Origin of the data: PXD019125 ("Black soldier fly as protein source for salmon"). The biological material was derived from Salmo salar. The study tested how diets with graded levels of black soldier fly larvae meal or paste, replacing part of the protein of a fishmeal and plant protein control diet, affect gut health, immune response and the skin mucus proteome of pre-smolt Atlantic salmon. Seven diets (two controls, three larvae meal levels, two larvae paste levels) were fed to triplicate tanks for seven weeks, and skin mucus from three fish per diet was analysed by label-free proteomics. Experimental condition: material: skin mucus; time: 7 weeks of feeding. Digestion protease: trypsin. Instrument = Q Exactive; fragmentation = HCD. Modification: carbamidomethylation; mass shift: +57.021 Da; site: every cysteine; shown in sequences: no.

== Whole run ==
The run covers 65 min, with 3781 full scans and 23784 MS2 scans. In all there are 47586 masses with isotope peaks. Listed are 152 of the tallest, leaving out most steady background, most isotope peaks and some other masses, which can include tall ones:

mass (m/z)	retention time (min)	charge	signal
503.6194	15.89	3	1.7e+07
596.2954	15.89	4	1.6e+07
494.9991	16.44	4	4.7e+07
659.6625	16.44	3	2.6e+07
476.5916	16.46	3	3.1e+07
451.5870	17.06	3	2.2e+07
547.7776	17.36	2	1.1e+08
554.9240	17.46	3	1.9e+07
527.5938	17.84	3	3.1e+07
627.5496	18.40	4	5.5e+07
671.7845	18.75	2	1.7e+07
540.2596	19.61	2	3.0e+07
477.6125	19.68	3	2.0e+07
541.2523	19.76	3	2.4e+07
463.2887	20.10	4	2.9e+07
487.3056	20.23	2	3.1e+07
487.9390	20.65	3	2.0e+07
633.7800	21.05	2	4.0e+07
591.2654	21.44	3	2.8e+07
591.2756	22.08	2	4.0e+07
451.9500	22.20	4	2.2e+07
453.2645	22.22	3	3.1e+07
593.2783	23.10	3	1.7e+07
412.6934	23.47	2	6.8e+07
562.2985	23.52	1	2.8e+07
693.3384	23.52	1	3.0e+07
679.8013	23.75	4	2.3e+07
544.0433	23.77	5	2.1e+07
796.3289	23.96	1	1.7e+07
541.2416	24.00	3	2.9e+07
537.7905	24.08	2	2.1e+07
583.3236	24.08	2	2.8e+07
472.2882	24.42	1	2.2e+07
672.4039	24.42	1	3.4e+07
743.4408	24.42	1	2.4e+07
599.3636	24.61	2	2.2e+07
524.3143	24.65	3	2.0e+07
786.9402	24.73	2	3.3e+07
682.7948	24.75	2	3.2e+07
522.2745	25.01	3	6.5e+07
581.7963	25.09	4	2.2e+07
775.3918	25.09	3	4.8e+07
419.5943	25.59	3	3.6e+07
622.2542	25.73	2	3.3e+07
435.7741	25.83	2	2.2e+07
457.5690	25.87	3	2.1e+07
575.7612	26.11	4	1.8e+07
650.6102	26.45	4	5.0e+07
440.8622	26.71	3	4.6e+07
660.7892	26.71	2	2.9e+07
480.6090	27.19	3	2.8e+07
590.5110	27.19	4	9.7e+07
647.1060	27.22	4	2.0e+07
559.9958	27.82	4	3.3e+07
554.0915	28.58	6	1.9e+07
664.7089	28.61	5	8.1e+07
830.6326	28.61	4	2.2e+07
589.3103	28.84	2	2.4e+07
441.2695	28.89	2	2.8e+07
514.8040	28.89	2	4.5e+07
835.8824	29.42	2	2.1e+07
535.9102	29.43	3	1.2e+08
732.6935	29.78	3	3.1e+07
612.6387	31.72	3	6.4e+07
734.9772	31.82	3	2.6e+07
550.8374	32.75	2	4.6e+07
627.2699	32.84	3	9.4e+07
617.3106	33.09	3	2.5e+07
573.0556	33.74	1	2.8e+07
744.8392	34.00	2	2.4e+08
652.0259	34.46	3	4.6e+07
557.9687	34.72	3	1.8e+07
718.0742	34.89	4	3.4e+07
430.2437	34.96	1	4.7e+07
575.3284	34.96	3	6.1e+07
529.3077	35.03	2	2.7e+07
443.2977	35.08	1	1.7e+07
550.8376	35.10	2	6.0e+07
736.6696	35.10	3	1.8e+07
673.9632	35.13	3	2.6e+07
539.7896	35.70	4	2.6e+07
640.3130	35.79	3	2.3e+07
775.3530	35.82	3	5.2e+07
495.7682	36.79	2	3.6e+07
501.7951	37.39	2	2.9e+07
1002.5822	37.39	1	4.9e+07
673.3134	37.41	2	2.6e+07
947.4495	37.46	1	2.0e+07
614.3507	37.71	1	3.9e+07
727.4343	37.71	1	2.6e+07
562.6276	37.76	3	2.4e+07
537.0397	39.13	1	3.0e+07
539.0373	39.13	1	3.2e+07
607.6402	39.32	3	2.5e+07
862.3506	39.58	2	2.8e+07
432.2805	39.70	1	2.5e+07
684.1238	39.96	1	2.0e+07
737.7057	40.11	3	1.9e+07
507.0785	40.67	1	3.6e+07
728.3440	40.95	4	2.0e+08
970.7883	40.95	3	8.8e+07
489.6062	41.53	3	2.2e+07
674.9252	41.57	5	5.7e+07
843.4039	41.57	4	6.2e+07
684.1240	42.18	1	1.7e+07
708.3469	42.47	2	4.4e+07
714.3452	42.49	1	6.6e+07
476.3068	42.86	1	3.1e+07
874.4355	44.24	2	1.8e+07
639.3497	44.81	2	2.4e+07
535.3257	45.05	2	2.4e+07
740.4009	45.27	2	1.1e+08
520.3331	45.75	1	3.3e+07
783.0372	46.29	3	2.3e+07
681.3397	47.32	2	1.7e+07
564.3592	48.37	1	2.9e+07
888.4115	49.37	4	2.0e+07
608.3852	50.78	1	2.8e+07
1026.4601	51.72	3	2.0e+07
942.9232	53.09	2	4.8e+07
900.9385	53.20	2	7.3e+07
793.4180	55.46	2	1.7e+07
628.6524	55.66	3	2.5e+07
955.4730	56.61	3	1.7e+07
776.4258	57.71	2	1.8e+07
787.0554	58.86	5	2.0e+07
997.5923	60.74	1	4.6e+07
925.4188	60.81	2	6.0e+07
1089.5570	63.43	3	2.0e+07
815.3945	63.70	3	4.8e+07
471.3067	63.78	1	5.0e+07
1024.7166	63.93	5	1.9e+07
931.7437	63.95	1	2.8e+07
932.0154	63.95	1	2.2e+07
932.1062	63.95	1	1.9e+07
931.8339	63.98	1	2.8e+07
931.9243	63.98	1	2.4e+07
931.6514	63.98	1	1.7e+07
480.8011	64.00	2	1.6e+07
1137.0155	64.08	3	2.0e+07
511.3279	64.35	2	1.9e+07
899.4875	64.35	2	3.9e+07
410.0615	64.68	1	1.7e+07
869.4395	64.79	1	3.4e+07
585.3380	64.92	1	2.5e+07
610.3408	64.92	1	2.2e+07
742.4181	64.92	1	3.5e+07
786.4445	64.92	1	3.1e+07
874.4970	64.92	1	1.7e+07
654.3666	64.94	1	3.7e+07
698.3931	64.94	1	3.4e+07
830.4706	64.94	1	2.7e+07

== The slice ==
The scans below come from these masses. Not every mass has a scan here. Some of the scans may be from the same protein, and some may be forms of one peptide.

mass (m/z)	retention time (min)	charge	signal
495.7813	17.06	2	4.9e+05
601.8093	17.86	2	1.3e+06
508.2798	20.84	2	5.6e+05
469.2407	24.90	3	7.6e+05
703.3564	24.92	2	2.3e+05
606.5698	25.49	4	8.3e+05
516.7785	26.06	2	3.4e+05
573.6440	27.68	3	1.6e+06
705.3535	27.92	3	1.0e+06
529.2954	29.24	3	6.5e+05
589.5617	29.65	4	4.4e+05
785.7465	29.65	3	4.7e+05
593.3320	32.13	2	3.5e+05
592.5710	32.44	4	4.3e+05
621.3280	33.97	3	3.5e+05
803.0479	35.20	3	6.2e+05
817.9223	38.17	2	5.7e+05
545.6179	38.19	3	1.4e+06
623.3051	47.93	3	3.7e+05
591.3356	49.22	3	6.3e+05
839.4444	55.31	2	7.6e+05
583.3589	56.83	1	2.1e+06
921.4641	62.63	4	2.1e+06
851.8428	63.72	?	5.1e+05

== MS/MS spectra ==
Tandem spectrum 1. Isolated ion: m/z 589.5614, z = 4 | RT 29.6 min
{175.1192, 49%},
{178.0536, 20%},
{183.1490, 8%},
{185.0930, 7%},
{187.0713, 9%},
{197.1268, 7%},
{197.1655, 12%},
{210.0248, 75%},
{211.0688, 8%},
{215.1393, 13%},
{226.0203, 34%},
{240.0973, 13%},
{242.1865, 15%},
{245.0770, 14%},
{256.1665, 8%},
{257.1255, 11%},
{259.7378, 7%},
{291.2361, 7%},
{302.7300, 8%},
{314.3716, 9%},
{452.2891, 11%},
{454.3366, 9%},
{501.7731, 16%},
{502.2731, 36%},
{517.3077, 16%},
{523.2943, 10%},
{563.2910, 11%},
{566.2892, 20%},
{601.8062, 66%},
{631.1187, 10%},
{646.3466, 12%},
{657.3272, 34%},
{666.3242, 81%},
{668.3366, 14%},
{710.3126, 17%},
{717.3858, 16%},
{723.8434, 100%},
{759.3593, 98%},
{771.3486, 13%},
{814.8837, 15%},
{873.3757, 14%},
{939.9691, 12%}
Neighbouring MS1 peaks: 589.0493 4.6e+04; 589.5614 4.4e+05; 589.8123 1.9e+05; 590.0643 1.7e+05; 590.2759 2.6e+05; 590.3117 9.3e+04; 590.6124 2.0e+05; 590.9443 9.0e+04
Call: IKVLQQQADEAEERAETLQR
How sure: 0.99
Identified fragments:
175.1192,y1
187.0713,int. AD
197.1268,int. TL-H2O
215.1393,int. TL
242.1865,b2
245.0770,int. DE
257.1255,int. QQ
454.3366,b4
501.7731,y8 2+
517.3077,y4
566.2892,y9 2+
601.8062,y10 2+
646.3466,y5
657.3272,y11-H2O 2+
666.3242,y11 2+
668.3366,b12-H2O 2+
717.3858,y6
723.8434,y12 2+
759.3593,y13 2+
814.8837,y14-NH3 2+

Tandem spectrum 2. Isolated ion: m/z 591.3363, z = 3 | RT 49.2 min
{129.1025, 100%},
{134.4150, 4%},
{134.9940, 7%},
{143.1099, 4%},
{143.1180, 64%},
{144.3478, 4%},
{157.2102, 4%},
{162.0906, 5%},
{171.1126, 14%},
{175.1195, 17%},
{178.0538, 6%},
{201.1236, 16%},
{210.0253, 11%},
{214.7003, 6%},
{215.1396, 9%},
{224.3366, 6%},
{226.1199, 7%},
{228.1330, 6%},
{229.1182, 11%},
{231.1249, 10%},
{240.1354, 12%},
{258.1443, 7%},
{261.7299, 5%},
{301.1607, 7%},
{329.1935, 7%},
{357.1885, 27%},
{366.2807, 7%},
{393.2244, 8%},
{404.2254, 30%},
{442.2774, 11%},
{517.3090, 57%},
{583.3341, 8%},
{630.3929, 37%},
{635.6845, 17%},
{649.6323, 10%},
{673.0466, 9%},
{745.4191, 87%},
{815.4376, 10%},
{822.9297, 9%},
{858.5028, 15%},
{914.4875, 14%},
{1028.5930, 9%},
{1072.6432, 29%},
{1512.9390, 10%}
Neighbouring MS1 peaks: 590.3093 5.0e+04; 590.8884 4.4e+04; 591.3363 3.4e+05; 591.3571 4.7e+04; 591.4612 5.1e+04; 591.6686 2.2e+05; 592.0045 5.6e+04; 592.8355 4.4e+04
Call: GLGTNEKTLIDILTQR
How sure: 0.99
Identified fragments:
143.1180,a2
171.1126,b2
175.1195,y1
201.1236,int. ID-CO
215.1396,int. TL
228.1330,b3
229.1182,int. ID
240.1354,int. EK-H2O
258.1443,int. EK
404.2254,y3
517.3090,y4
630.3929,y5
745.4191,y6
858.5028,y7
914.4875,b9
1072.6432,y9

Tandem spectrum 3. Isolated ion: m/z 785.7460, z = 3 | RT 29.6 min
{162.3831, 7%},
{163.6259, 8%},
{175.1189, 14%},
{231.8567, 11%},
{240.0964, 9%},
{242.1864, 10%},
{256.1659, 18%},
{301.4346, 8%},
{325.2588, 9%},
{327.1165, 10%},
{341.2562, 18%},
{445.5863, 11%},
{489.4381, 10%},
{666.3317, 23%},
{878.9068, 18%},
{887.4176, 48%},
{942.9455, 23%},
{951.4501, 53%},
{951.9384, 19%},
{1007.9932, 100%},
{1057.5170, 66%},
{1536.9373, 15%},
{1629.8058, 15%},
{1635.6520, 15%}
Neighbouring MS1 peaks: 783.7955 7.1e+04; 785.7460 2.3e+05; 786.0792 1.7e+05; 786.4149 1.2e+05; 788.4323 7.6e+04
Same neutral mass as scan 1, at another charge and at about the same time. Recurring here: that scan's b2, y1 and y11 2+.
Call: IKVLQQQADEAEERAETLQR
How sure: 0.90
Identified fragments:
175.1189,y1
242.1864,b2
341.2562,b3
666.3317,y11 2+
878.9068,y15-NH3 2+
887.4176,y15 2+
942.9455,y16-NH3 2+
951.4501,y16 2+
1007.9932,y17 2+

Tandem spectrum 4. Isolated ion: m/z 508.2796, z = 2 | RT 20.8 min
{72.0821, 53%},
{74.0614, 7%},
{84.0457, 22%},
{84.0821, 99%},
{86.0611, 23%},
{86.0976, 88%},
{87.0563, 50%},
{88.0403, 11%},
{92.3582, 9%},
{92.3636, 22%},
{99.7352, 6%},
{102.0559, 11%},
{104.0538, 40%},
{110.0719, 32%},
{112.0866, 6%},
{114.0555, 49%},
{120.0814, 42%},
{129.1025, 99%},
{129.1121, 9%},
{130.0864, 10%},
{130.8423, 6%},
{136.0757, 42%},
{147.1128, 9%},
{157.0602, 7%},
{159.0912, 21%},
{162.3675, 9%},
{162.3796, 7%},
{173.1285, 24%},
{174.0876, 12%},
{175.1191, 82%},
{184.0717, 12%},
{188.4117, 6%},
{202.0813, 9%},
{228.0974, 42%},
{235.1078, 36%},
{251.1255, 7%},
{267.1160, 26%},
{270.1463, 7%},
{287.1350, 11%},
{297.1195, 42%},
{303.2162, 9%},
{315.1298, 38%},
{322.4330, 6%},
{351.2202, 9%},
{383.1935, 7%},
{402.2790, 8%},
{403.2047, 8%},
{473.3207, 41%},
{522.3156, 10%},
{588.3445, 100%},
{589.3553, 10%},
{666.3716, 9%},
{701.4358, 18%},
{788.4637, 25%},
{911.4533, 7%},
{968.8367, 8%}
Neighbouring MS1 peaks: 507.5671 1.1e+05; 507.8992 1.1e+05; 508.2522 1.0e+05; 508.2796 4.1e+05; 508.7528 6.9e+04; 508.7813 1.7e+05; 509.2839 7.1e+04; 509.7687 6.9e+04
Call: [+42.0106]-ANSIDAVKR
How sure: 0.99
Identified fragments:
72.0821,Imm-V
84.0821,Imm-K-NH3
86.0611,a1
86.0976,Imm-L/I
87.0563,Imm-N
88.0403,Imm-D
112.0866,Imm-R-NH3
114.0555,b1
129.1121,Imm-R
174.0876,int. NS-CO
175.1191,y1
184.0717,int. NS-H2O
202.0813,int. NS
228.0974,b2
287.1350,a3
297.1195,b3-H2O
303.2162,y2
315.1298,b3
351.2202,y6 2+
402.2790,y3
473.3207,y4
588.3445,y5
701.4358,y6
788.4637,y7

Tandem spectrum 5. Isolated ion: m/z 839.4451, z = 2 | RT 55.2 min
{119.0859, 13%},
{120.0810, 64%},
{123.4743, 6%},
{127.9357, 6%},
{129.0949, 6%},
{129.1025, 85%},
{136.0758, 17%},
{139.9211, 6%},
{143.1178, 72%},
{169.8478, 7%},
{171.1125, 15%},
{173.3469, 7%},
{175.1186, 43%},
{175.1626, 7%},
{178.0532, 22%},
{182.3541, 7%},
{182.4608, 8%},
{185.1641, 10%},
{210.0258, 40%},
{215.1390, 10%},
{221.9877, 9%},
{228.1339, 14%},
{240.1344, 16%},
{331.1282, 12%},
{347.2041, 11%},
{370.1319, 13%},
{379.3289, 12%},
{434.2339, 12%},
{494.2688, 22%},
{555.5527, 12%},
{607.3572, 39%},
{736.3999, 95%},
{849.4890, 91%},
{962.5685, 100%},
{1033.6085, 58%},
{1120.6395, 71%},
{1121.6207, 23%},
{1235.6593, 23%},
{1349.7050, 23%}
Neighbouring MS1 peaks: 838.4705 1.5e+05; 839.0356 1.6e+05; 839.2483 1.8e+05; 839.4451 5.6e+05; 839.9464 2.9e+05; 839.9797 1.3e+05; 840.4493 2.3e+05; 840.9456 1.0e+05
Call: GIGTNDSALIEIFATR
How sure: 0.99
Identified fragments:
120.0810,Imm-F
143.1178,a2
171.1125,b2
175.1186,y1
228.1339,b3
347.2041,y3
494.2688,y4
607.3572,y5
736.3999,y6
849.4890,y7
962.5685,y8
1033.6085,y9
1120.6395,y10
1235.6593,y11
1349.7050,y12

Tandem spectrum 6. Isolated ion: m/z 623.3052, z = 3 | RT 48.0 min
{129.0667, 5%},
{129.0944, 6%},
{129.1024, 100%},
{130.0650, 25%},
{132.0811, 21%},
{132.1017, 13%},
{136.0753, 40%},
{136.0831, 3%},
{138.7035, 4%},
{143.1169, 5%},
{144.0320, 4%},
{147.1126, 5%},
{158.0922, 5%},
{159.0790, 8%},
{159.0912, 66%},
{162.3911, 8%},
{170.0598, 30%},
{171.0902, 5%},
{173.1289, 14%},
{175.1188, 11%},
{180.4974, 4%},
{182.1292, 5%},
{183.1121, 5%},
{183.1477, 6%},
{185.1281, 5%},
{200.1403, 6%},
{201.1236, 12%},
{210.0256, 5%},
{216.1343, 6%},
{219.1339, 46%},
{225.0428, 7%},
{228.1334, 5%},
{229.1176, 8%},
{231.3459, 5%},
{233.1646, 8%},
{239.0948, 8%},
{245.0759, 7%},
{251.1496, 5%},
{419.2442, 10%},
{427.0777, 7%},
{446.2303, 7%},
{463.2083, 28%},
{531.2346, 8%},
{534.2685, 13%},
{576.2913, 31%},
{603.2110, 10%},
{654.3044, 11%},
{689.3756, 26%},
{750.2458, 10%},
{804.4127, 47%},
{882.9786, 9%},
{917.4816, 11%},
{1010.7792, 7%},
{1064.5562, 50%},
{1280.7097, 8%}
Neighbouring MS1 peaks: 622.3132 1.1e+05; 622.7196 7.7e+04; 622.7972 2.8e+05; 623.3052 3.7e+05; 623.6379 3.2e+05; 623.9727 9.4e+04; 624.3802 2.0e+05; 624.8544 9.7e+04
Call: WGTDESKFIDILCQR
How sure: 0.99
Identified fragments:
158.0922,y1-NH3
159.0912,Imm-W
175.1188,y1
463.2083,y3
576.2913,y4
689.3756,y5
917.4816,y7
1064.5562,y8

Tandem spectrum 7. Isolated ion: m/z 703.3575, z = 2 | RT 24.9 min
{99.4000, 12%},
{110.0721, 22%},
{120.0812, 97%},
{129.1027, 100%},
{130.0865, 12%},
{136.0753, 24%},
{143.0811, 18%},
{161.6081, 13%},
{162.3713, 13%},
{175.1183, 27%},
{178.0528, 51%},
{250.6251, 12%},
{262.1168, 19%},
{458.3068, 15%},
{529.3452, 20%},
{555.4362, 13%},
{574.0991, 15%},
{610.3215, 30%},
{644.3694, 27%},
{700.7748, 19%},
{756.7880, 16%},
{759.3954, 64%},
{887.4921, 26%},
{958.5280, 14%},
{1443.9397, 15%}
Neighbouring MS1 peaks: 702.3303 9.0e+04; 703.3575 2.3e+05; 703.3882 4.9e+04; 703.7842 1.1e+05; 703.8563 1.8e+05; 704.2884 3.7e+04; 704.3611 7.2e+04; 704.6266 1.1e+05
Call: ADFNAKDDAVALR
How sure: 0.99
Identified fragments:
120.0812,Imm-F
175.1183,y1
262.1168,int. FN
458.3068,y4
529.3452,y5
610.3215,y11 2+
644.3694,y6
759.3954,y7
887.4921,y8
958.5280,y9

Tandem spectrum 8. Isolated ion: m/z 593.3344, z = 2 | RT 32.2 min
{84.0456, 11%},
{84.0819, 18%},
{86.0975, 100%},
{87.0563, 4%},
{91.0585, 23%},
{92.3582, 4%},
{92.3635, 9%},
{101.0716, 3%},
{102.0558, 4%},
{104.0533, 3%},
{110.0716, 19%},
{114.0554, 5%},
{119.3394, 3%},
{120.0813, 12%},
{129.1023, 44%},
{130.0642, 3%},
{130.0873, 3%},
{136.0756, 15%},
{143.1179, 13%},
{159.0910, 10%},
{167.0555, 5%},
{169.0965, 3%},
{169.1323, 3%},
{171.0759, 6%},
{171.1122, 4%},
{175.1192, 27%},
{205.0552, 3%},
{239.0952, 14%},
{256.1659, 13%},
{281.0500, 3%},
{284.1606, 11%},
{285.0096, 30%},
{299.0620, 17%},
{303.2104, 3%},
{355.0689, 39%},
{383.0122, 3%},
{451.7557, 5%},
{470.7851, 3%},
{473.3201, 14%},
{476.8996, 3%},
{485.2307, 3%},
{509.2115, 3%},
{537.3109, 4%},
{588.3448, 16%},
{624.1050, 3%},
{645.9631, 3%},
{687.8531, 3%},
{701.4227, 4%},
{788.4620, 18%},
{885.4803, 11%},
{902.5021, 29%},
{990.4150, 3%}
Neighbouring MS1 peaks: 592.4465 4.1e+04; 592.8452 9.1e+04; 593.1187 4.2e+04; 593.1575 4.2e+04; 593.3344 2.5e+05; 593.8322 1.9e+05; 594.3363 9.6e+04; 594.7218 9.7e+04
Call: [+42.0106]-AGLNSLDAVKR
How sure: 0.99
Identified fragments:
84.0819,Imm-K-NH3
86.0975,Imm-L/I
87.0563,Imm-N
114.0554,b1
143.1179,int. GL-CO
171.0759,b2
171.1122,int. GL
175.1192,y1
256.1659,a3
284.1606,b3
303.2104,y2
451.7557,y8 2+
473.3201,y4
485.2307,b5
588.3448,y5
701.4227,y6
788.4620,y7
885.4803,y8-NH3
902.5021,y8

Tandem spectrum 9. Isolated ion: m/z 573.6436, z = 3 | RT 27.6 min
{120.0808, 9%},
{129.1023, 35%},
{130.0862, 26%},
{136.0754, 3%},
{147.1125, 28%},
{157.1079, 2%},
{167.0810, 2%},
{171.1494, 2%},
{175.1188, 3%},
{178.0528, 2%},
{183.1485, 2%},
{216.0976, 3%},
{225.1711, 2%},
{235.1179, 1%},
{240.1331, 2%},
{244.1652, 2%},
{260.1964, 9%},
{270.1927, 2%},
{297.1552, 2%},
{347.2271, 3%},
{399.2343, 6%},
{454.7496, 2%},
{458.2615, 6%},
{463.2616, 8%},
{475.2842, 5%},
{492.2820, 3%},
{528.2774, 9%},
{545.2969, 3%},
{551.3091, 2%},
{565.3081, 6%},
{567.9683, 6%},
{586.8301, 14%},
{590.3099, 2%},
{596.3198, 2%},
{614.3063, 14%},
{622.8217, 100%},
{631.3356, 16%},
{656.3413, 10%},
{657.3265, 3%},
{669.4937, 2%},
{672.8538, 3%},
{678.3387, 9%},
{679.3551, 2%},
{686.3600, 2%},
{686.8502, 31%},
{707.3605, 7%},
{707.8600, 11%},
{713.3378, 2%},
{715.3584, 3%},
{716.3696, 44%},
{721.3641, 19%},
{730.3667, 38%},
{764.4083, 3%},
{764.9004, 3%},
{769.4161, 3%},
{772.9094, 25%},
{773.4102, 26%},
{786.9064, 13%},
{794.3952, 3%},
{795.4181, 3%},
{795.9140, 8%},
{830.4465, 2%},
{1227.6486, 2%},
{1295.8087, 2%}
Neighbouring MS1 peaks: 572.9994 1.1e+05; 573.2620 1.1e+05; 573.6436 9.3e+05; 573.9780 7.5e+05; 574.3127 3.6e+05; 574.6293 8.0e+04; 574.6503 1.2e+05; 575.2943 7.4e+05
Call: RLEEQLRGFDQSLK
How sure: 0.99
Identified fragments:
120.0808,Imm-F
129.1023,y1-H2O
130.0862,y1-NH3
147.1125,y1
216.0976,int. QS
260.1964,y2
270.1927,b2
347.2271,y3
399.2343,b3
454.7496,b7-NH3 2+
458.2615,y4-NH3
463.2616,b7 2+
475.2842,y4
528.2774,b4
565.3081,b9 2+
567.9683,parent-NH3 3+
590.3099,y5
596.3198,y10 2+
614.3063,b10-NH3 2+
622.8217,b10 2+
656.3413,b5
678.3387,b11-NH3 2+
686.8502,b11 2+
716.3696,y12-H2O 2+
721.3641,b12-H2O 2+
730.3667,b12 2+
769.4161,b6
772.9094,y13-H2O 2+
773.4102,y13-H2O 2+ isotope
786.9064,b13 2+
794.3952,y7

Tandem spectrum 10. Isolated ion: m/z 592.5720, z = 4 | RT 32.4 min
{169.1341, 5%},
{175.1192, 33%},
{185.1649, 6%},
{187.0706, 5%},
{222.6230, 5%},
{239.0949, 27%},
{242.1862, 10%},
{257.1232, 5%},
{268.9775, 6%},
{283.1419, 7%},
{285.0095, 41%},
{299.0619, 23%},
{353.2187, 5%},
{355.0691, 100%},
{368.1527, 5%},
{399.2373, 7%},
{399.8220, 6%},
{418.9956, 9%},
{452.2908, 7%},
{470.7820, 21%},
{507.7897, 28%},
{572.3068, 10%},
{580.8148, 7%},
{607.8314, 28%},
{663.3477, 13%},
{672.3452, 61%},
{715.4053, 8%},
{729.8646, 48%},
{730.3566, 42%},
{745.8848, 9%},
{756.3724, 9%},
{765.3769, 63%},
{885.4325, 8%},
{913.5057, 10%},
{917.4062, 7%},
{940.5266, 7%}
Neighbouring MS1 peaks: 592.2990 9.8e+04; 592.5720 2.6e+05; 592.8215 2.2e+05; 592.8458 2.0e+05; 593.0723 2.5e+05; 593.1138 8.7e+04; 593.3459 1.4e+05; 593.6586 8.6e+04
Call: IKVLQQQADEAEERAEILQR
How sure: 0.45
Other contenders: IKVLQQQADEAEERAELLQR (0.45)
I/L variants: identical fragment masses.
Identified fragments under the best match:
175.1192,y1
187.0706,int. AD
242.1862,b2
257.1232,int. QQ
399.2373,y3-NH3
507.7897,y8 2+
572.3068,y9 2+
607.8314,y10 2+
663.3477,y11-H2O 2+
672.3452,y11 2+
729.8646,y12 2+
756.3724,y13-H2O 2+
765.3769,y13 2+

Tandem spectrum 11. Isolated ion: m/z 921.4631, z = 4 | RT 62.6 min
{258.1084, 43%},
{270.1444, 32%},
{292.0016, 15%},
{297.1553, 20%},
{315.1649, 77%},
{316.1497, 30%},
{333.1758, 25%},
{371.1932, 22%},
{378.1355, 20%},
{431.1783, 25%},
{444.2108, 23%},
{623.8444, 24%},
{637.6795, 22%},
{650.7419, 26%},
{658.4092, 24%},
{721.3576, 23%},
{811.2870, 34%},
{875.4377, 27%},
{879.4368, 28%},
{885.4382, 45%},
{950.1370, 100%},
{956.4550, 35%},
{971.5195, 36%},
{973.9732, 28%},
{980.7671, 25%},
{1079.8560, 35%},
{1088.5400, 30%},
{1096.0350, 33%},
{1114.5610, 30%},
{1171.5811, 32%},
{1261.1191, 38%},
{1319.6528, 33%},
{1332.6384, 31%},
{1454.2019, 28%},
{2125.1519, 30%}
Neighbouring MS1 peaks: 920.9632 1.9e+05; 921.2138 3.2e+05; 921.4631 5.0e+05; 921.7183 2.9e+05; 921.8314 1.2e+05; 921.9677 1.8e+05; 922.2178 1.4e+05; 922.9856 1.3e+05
Call: SIDDLEEKLAGAKEENLGMHQVLDQTLQELNSL selected as M+2
How sure: 0.85
Identified fragments:
315.1649,y3-H2O
316.1497,b3
333.1758,y3
371.1932,int. LQE
431.1783,b4
444.2108,int. ELNS
879.4368,b24 3+
1114.5610,b10
1171.5811,b11
1261.1191,b23 2+
1319.6528,y24 2+

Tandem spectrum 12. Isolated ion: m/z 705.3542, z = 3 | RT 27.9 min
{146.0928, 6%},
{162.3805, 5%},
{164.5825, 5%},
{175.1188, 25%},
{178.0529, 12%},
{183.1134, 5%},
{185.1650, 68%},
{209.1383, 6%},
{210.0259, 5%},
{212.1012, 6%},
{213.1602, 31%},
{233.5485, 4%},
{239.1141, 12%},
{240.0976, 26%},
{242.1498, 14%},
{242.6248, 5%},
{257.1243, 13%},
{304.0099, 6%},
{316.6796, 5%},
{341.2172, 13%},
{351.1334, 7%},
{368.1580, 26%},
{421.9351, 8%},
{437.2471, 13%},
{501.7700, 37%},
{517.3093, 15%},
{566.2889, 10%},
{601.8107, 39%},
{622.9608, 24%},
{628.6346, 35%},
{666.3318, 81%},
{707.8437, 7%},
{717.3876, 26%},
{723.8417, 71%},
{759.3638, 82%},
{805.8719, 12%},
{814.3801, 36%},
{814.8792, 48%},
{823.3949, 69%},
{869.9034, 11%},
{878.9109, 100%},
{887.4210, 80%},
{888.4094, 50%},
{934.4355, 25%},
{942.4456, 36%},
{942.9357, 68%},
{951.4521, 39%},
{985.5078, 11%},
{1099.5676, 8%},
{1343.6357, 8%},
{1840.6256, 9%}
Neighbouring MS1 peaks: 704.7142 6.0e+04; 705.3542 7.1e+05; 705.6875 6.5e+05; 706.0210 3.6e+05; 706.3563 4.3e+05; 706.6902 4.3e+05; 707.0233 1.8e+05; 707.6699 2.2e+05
Against scan 3, the neutral mass is about 241.18 Da lighter. Shared peaks include scan 3's y1, y11 2+, y15 2+ and y16 2+.
Call: VLQQQADEAEERAETLQR
How sure: 0.99
Identified fragments:
175.1188,y1
185.1650,a2
213.1602,b2
242.1498,int. LQ
257.1243,int. QQ
341.2172,b3
437.2471,y7 2+
501.7700,y8 2+
517.3093,y4
566.2889,y9 2+
601.8107,y10 2+
666.3318,y11 2+
717.3876,y6
723.8417,y12 2+
759.3638,y13 2+
814.3801,y14-H2O 2+
814.8792,y14-NH3 2+
823.3949,y14 2+
878.9109,y15-NH3 2+
887.4210,y15 2+
942.4456,y16-H2O 2+
942.9357,y16-NH3 2+
951.4521,y16 2+
985.5078,y8-NH3

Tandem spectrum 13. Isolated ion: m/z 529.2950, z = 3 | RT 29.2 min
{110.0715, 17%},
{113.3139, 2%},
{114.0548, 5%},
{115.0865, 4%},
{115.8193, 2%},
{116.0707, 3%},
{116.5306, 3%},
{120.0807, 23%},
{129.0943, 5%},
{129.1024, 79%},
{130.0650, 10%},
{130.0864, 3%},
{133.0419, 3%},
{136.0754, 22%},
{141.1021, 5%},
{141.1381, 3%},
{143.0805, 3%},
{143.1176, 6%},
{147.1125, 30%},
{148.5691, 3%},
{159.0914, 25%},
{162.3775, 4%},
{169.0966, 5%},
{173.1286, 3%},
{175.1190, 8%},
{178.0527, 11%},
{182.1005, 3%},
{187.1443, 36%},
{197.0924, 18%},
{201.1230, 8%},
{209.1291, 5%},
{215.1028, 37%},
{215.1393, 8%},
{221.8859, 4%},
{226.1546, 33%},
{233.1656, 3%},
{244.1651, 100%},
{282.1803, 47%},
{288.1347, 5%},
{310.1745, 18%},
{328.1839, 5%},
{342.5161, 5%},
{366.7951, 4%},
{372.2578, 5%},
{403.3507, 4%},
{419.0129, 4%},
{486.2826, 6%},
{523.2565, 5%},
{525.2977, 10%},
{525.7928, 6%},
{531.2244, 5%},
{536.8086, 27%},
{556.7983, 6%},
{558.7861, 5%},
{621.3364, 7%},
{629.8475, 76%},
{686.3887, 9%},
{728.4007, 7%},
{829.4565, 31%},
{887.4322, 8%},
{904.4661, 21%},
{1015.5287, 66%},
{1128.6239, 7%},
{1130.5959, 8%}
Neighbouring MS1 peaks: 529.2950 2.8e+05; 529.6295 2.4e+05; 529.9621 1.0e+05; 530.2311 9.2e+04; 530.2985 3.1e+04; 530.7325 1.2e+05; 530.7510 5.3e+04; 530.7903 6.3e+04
Call: [+42.0106]-ATLWTGERGSIKPK
How sure: 0.99
Identified fragments:
114.0548,b1
129.1024,y1-H2O
130.0864,y1-NH3
147.1125,y1
159.0914,Imm-W
197.0924,b2-H2O
215.1028,b2
226.1546,y2-H2O
244.1651,y2
310.1745,b3-H2O
328.1839,b3
372.2578,y3
486.2826,y9 2+
536.8086,y10 2+
621.3364,y11-NH3 2+
629.8475,y11 2+
686.3887,y12 2+
728.4007,y13-NH3 2+

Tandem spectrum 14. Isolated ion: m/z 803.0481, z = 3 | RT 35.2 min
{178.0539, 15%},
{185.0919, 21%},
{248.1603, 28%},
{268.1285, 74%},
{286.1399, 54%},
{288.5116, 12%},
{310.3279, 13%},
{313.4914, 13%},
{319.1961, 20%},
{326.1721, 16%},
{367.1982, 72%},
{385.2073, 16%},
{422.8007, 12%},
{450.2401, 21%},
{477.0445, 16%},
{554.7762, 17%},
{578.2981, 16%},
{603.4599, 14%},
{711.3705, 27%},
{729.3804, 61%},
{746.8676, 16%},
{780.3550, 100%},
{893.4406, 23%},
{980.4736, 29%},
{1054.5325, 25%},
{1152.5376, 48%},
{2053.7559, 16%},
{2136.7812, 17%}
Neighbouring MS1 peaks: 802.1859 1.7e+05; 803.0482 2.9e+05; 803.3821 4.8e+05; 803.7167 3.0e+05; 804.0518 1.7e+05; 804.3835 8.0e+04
Call: [+42.0106]-AATVKSEPLDSNGDSLSDQMATK
How sure: 0.99
Identified fragments:
185.0919,b2
248.1603,y2
268.1285,b3-H2O
286.1399,b3
319.1961,y3
326.1721,int. PLD
367.1982,b4-H2O
385.2073,b4
450.2401,y4
578.2981,y5
711.3705,b7-H2O
729.3804,b7
780.3550,y7
893.4406,y8
980.4736,y9
1054.5325,b10

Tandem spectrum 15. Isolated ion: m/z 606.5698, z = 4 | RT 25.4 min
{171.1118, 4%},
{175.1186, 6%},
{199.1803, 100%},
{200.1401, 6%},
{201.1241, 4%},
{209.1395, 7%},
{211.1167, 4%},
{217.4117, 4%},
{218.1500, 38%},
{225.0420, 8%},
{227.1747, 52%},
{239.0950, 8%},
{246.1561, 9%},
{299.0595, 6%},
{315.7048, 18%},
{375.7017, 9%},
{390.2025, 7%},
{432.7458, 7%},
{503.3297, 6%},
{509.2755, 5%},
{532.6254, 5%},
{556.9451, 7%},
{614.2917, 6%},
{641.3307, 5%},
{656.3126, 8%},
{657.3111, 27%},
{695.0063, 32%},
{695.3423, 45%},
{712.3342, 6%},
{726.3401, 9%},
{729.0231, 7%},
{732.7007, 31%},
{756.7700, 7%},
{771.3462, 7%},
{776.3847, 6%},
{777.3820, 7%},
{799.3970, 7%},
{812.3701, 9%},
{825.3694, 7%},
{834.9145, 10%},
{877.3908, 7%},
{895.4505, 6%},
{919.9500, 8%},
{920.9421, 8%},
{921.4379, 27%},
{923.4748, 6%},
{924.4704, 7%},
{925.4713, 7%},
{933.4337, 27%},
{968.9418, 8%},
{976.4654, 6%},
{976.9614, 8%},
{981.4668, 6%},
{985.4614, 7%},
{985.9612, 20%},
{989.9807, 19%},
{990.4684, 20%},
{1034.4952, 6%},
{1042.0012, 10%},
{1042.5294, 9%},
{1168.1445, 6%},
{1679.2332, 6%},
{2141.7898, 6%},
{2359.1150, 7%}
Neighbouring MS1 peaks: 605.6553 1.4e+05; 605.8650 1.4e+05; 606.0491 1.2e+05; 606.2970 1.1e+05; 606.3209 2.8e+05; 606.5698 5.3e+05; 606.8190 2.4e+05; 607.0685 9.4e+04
Call: LLIIEGDHERTEERAELAEAK selected as M+1
How sure: 0.85
Identified fragments:
199.1803,a2
200.1401,y2-H2O
201.1241,y2-NH3
218.1500,y2
227.1747,b2
556.9451,y14 3+
614.2917,y16 3+
657.3111,y17 3+
695.0063,y18 3+
695.3423,b12-NH3 2+
732.7007,y19 3+
834.9145,y14 2+
920.9421,y16 2+
921.4379,y16 2+ isotope
976.4654,y17-H2O 2+
976.9614,y17-NH3 2+
985.4614,y17 2+
985.9612,y17 2+ isotope
1042.0012,y18 2+

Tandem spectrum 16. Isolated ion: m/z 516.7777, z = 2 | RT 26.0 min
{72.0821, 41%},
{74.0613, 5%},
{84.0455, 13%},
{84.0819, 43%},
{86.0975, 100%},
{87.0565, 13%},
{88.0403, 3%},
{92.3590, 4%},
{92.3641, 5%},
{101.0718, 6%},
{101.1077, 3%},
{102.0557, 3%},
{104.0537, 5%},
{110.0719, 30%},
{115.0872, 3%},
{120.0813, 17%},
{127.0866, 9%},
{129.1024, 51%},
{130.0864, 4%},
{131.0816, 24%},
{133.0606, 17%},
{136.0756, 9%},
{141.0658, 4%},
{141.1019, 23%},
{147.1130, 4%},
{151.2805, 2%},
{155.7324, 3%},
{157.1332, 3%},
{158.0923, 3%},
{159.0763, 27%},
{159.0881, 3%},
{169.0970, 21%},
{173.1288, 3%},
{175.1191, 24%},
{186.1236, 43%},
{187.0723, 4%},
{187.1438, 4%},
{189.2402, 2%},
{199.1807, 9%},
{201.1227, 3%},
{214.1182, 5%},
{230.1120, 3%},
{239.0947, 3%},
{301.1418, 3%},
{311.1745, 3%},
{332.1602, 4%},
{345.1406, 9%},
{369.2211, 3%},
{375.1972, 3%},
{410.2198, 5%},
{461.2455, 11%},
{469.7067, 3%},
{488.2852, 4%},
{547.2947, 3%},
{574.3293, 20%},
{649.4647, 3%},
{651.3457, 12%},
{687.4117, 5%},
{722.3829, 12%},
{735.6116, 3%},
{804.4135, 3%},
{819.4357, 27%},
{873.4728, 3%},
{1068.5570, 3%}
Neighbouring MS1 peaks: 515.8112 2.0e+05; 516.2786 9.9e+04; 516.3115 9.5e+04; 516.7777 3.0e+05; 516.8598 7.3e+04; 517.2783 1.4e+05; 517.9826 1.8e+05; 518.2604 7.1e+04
Call: NVPAYLAER
How sure: 0.99
Identified fragments:
72.0821,Imm-V
84.0455,Imm-E-H2O
86.0975,Imm-L/I
87.0565,a1
102.0557,Imm-E
136.0756,Imm-Y
141.1019,int. PA-CO
158.0923,y1-NH3
169.0970,int. PA
175.1191,y1
186.1236,a2
214.1182,b2
311.1745,b3
332.1602,int. PAY
375.1972,y3
410.2198,y7 2+
488.2852,y4
651.3457,y5
722.3829,y6
819.4357,y7

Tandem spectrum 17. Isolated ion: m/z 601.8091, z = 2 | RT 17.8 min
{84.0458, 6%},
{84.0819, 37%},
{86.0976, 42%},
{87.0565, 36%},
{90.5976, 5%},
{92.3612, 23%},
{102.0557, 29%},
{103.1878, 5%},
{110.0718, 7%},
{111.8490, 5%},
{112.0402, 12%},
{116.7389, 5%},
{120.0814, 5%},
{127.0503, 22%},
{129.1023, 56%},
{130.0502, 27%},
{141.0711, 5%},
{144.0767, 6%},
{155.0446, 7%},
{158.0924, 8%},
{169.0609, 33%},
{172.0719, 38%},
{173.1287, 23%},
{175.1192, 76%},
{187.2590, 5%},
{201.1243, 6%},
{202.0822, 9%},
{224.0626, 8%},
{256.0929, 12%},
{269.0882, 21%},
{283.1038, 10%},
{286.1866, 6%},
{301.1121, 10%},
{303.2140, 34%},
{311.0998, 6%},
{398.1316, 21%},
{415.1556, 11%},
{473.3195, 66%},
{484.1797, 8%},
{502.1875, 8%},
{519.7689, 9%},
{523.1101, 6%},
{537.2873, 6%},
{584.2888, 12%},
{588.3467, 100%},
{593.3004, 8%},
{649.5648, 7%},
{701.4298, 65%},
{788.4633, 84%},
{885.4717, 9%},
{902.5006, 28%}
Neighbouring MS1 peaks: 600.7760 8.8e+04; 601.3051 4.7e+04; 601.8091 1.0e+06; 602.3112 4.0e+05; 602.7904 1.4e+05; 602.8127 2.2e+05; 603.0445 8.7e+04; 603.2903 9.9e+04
Call: [+42.0106]-SGNNSIDAVKR
How sure: 0.99
Identified fragments:
84.0819,Imm-K-NH3
86.0976,Imm-L/I
87.0565,Imm-N
102.0557,a1
130.0502,b1
144.0767,int. GN-CO
158.0924,y1-NH3
169.0609,b2-H2O
172.0719,int. GN
173.1287,int. SI-CO
175.1192,y1
201.1243,int. SI
202.0822,int. NS
283.1038,b3-H2O
286.1866,y2-NH3
301.1121,b3
303.2140,y2
398.1316,b4-NH3
415.1556,b4
473.3195,y4
484.1797,b5-H2O
502.1875,b5
537.2873,y10 2+
588.3467,y5
593.3004,parent-NH3 2+
701.4298,y6
788.4633,y7
885.4717,y8-NH3
902.5006,y8

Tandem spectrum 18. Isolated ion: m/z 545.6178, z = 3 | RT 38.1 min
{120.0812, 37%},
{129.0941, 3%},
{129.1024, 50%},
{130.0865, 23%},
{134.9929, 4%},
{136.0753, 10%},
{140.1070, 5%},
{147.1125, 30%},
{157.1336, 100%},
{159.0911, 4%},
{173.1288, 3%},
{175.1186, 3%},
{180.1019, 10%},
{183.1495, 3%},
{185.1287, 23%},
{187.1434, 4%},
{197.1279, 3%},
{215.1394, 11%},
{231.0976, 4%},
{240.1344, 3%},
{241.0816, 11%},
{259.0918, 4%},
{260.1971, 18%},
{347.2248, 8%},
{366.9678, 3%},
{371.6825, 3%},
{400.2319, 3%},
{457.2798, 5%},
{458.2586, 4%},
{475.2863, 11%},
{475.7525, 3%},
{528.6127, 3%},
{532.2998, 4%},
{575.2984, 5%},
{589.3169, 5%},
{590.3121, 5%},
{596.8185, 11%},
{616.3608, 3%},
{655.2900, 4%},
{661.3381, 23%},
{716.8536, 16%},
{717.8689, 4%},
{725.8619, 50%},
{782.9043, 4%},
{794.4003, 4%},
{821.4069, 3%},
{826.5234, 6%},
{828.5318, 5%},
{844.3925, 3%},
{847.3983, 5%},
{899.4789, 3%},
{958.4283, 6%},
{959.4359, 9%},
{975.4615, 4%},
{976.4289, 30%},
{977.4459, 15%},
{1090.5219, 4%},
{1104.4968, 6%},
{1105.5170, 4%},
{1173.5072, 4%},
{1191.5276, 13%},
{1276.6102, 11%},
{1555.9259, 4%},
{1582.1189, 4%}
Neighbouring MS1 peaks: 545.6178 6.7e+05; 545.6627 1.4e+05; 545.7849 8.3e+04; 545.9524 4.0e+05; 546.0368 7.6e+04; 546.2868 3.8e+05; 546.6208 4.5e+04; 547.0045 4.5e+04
Call: ALEEELRGFDQSLK
How sure: 0.99
Identified fragments:
120.0812,Imm-F
129.1024,y1-H2O
130.0865,y1-NH3
147.1125,y1
157.1336,a2
185.1287,b2
231.0976,int. EE-CO
241.0816,int. EE-H2O
259.0918,int. EE
260.1971,y2
347.2248,y3
457.2798,y4-H2O
458.2586,y4-NH3
475.2863,y4
475.7525,y8 2+
532.2998,y9 2+
590.3121,y5
596.8185,y10 2+
661.3381,y11 2+
716.8536,y12-H2O 2+
725.8619,y12 2+
794.4003,y7

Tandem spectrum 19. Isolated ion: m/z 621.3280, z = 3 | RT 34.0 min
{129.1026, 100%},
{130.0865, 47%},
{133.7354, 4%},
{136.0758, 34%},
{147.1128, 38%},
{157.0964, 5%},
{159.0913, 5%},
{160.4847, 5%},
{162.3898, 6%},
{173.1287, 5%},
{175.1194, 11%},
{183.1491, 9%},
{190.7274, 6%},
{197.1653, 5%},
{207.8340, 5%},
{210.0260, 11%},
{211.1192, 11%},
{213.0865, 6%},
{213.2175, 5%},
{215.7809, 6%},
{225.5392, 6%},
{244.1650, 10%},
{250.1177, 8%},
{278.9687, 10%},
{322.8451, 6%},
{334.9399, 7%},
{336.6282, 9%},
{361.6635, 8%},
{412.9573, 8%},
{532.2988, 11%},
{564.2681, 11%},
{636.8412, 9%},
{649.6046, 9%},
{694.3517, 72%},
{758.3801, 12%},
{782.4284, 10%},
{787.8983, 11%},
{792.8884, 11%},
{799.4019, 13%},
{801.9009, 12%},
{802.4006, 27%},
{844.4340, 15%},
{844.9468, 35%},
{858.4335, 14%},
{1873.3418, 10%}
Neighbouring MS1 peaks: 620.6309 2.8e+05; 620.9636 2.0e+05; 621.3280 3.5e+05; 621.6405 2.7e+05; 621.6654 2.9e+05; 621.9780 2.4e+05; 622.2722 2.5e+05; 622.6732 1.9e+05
Call: ARALEEELRGFDQSLK
How sure: 0.85
Identified fragments:
129.1026,y1-H2O
130.0865,y1-NH3
147.1128,y1
211.1192,b2-NH3
532.2988,y9 2+
636.8412,b11 2+
694.3517,b12 2+
758.3801,b13 2+
792.8884,b14-H2O 2+
799.4019,b7
801.9009,b14 2+
858.4335,b15 2+

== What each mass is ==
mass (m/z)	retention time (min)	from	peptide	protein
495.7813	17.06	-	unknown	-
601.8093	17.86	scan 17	[+42.0106]-SGNNSIDAVKR	TPM3
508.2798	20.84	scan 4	[+42.0106]-ANSIDAVKR	a variant or close relative of TPM3
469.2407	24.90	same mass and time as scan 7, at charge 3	ADFNAKDDAVALR	Annexin (A0A1S3M7G8)
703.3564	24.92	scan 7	ADFNAKDDAVALR	Annexin (A0A1S3M7G8)
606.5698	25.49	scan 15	LLIIEGDHERTEERAELAEAK selected as M+1	TPM3
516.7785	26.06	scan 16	NVPAYLAER	Annexin (A0A1S3M7G8)
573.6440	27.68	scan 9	RLEEQLRGFDQSLK	a variant or close relative of TPM3
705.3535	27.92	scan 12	VLQQQADEAEERAETLQR	a variant or close relative of TPM3
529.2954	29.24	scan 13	[+42.0106]-ATLWTGERGSIKPK	Annexin (A0A1S3M7G8)
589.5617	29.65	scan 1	IKVLQQQADEAEERAETLQR	a variant or close relative of TPM3
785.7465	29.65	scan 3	IKVLQQQADEAEERAETLQR	a variant or close relative of TPM3
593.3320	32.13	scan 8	[+42.0106]-AGLNSLDAVKR	a variant or close relative of TPM3
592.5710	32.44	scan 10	IKVLQQQADEAEERAEILQR (I or L uncertain)	TPM3
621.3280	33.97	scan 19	ARALEEELRGFDQSLK	TPM3
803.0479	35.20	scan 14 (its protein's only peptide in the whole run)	[+42.0106]-AATVKSEPLDSNGDSLSDQMATK	Serine protease FAM111A (A0ABM3EAC6) (rests on one peptide)
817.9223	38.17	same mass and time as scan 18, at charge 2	ALEEELRGFDQSLK	TPM3
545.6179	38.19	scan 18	ALEEELRGFDQSLK	TPM3
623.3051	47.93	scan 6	WGTDESKFIDILCQR	Annexin (A0A1S3M7G8)
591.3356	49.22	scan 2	GLGTNEKTLIDILTQR	Annexin (A0A1S3M7G8)
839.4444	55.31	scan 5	GIGTNDSALIEIFATR	Annexin (A0A1S3M7G8)
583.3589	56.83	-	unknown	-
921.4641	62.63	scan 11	SIDDLEEKLAGAKEENLGMHQVLDQTLQELNSL selected as M+2	a variant or close relative of TPM3
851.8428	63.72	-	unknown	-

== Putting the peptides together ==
- Scans 1, 3, 4, 8, 9, 10, 11, 12, 15, 17, 18 and 19: 11 peptides of Tropomyosin alpha-3 chain (TPM3, B5X4C0) or of its close relatives.
- Scans 2, 5, 6, 7, 13 and 16: 6 peptides of Annexin (LOC106570892, A0A1S3M7G8). These scans cover residues 2-28, 33-48, 106-121, 191-205 and 250-258 of its 324 residues.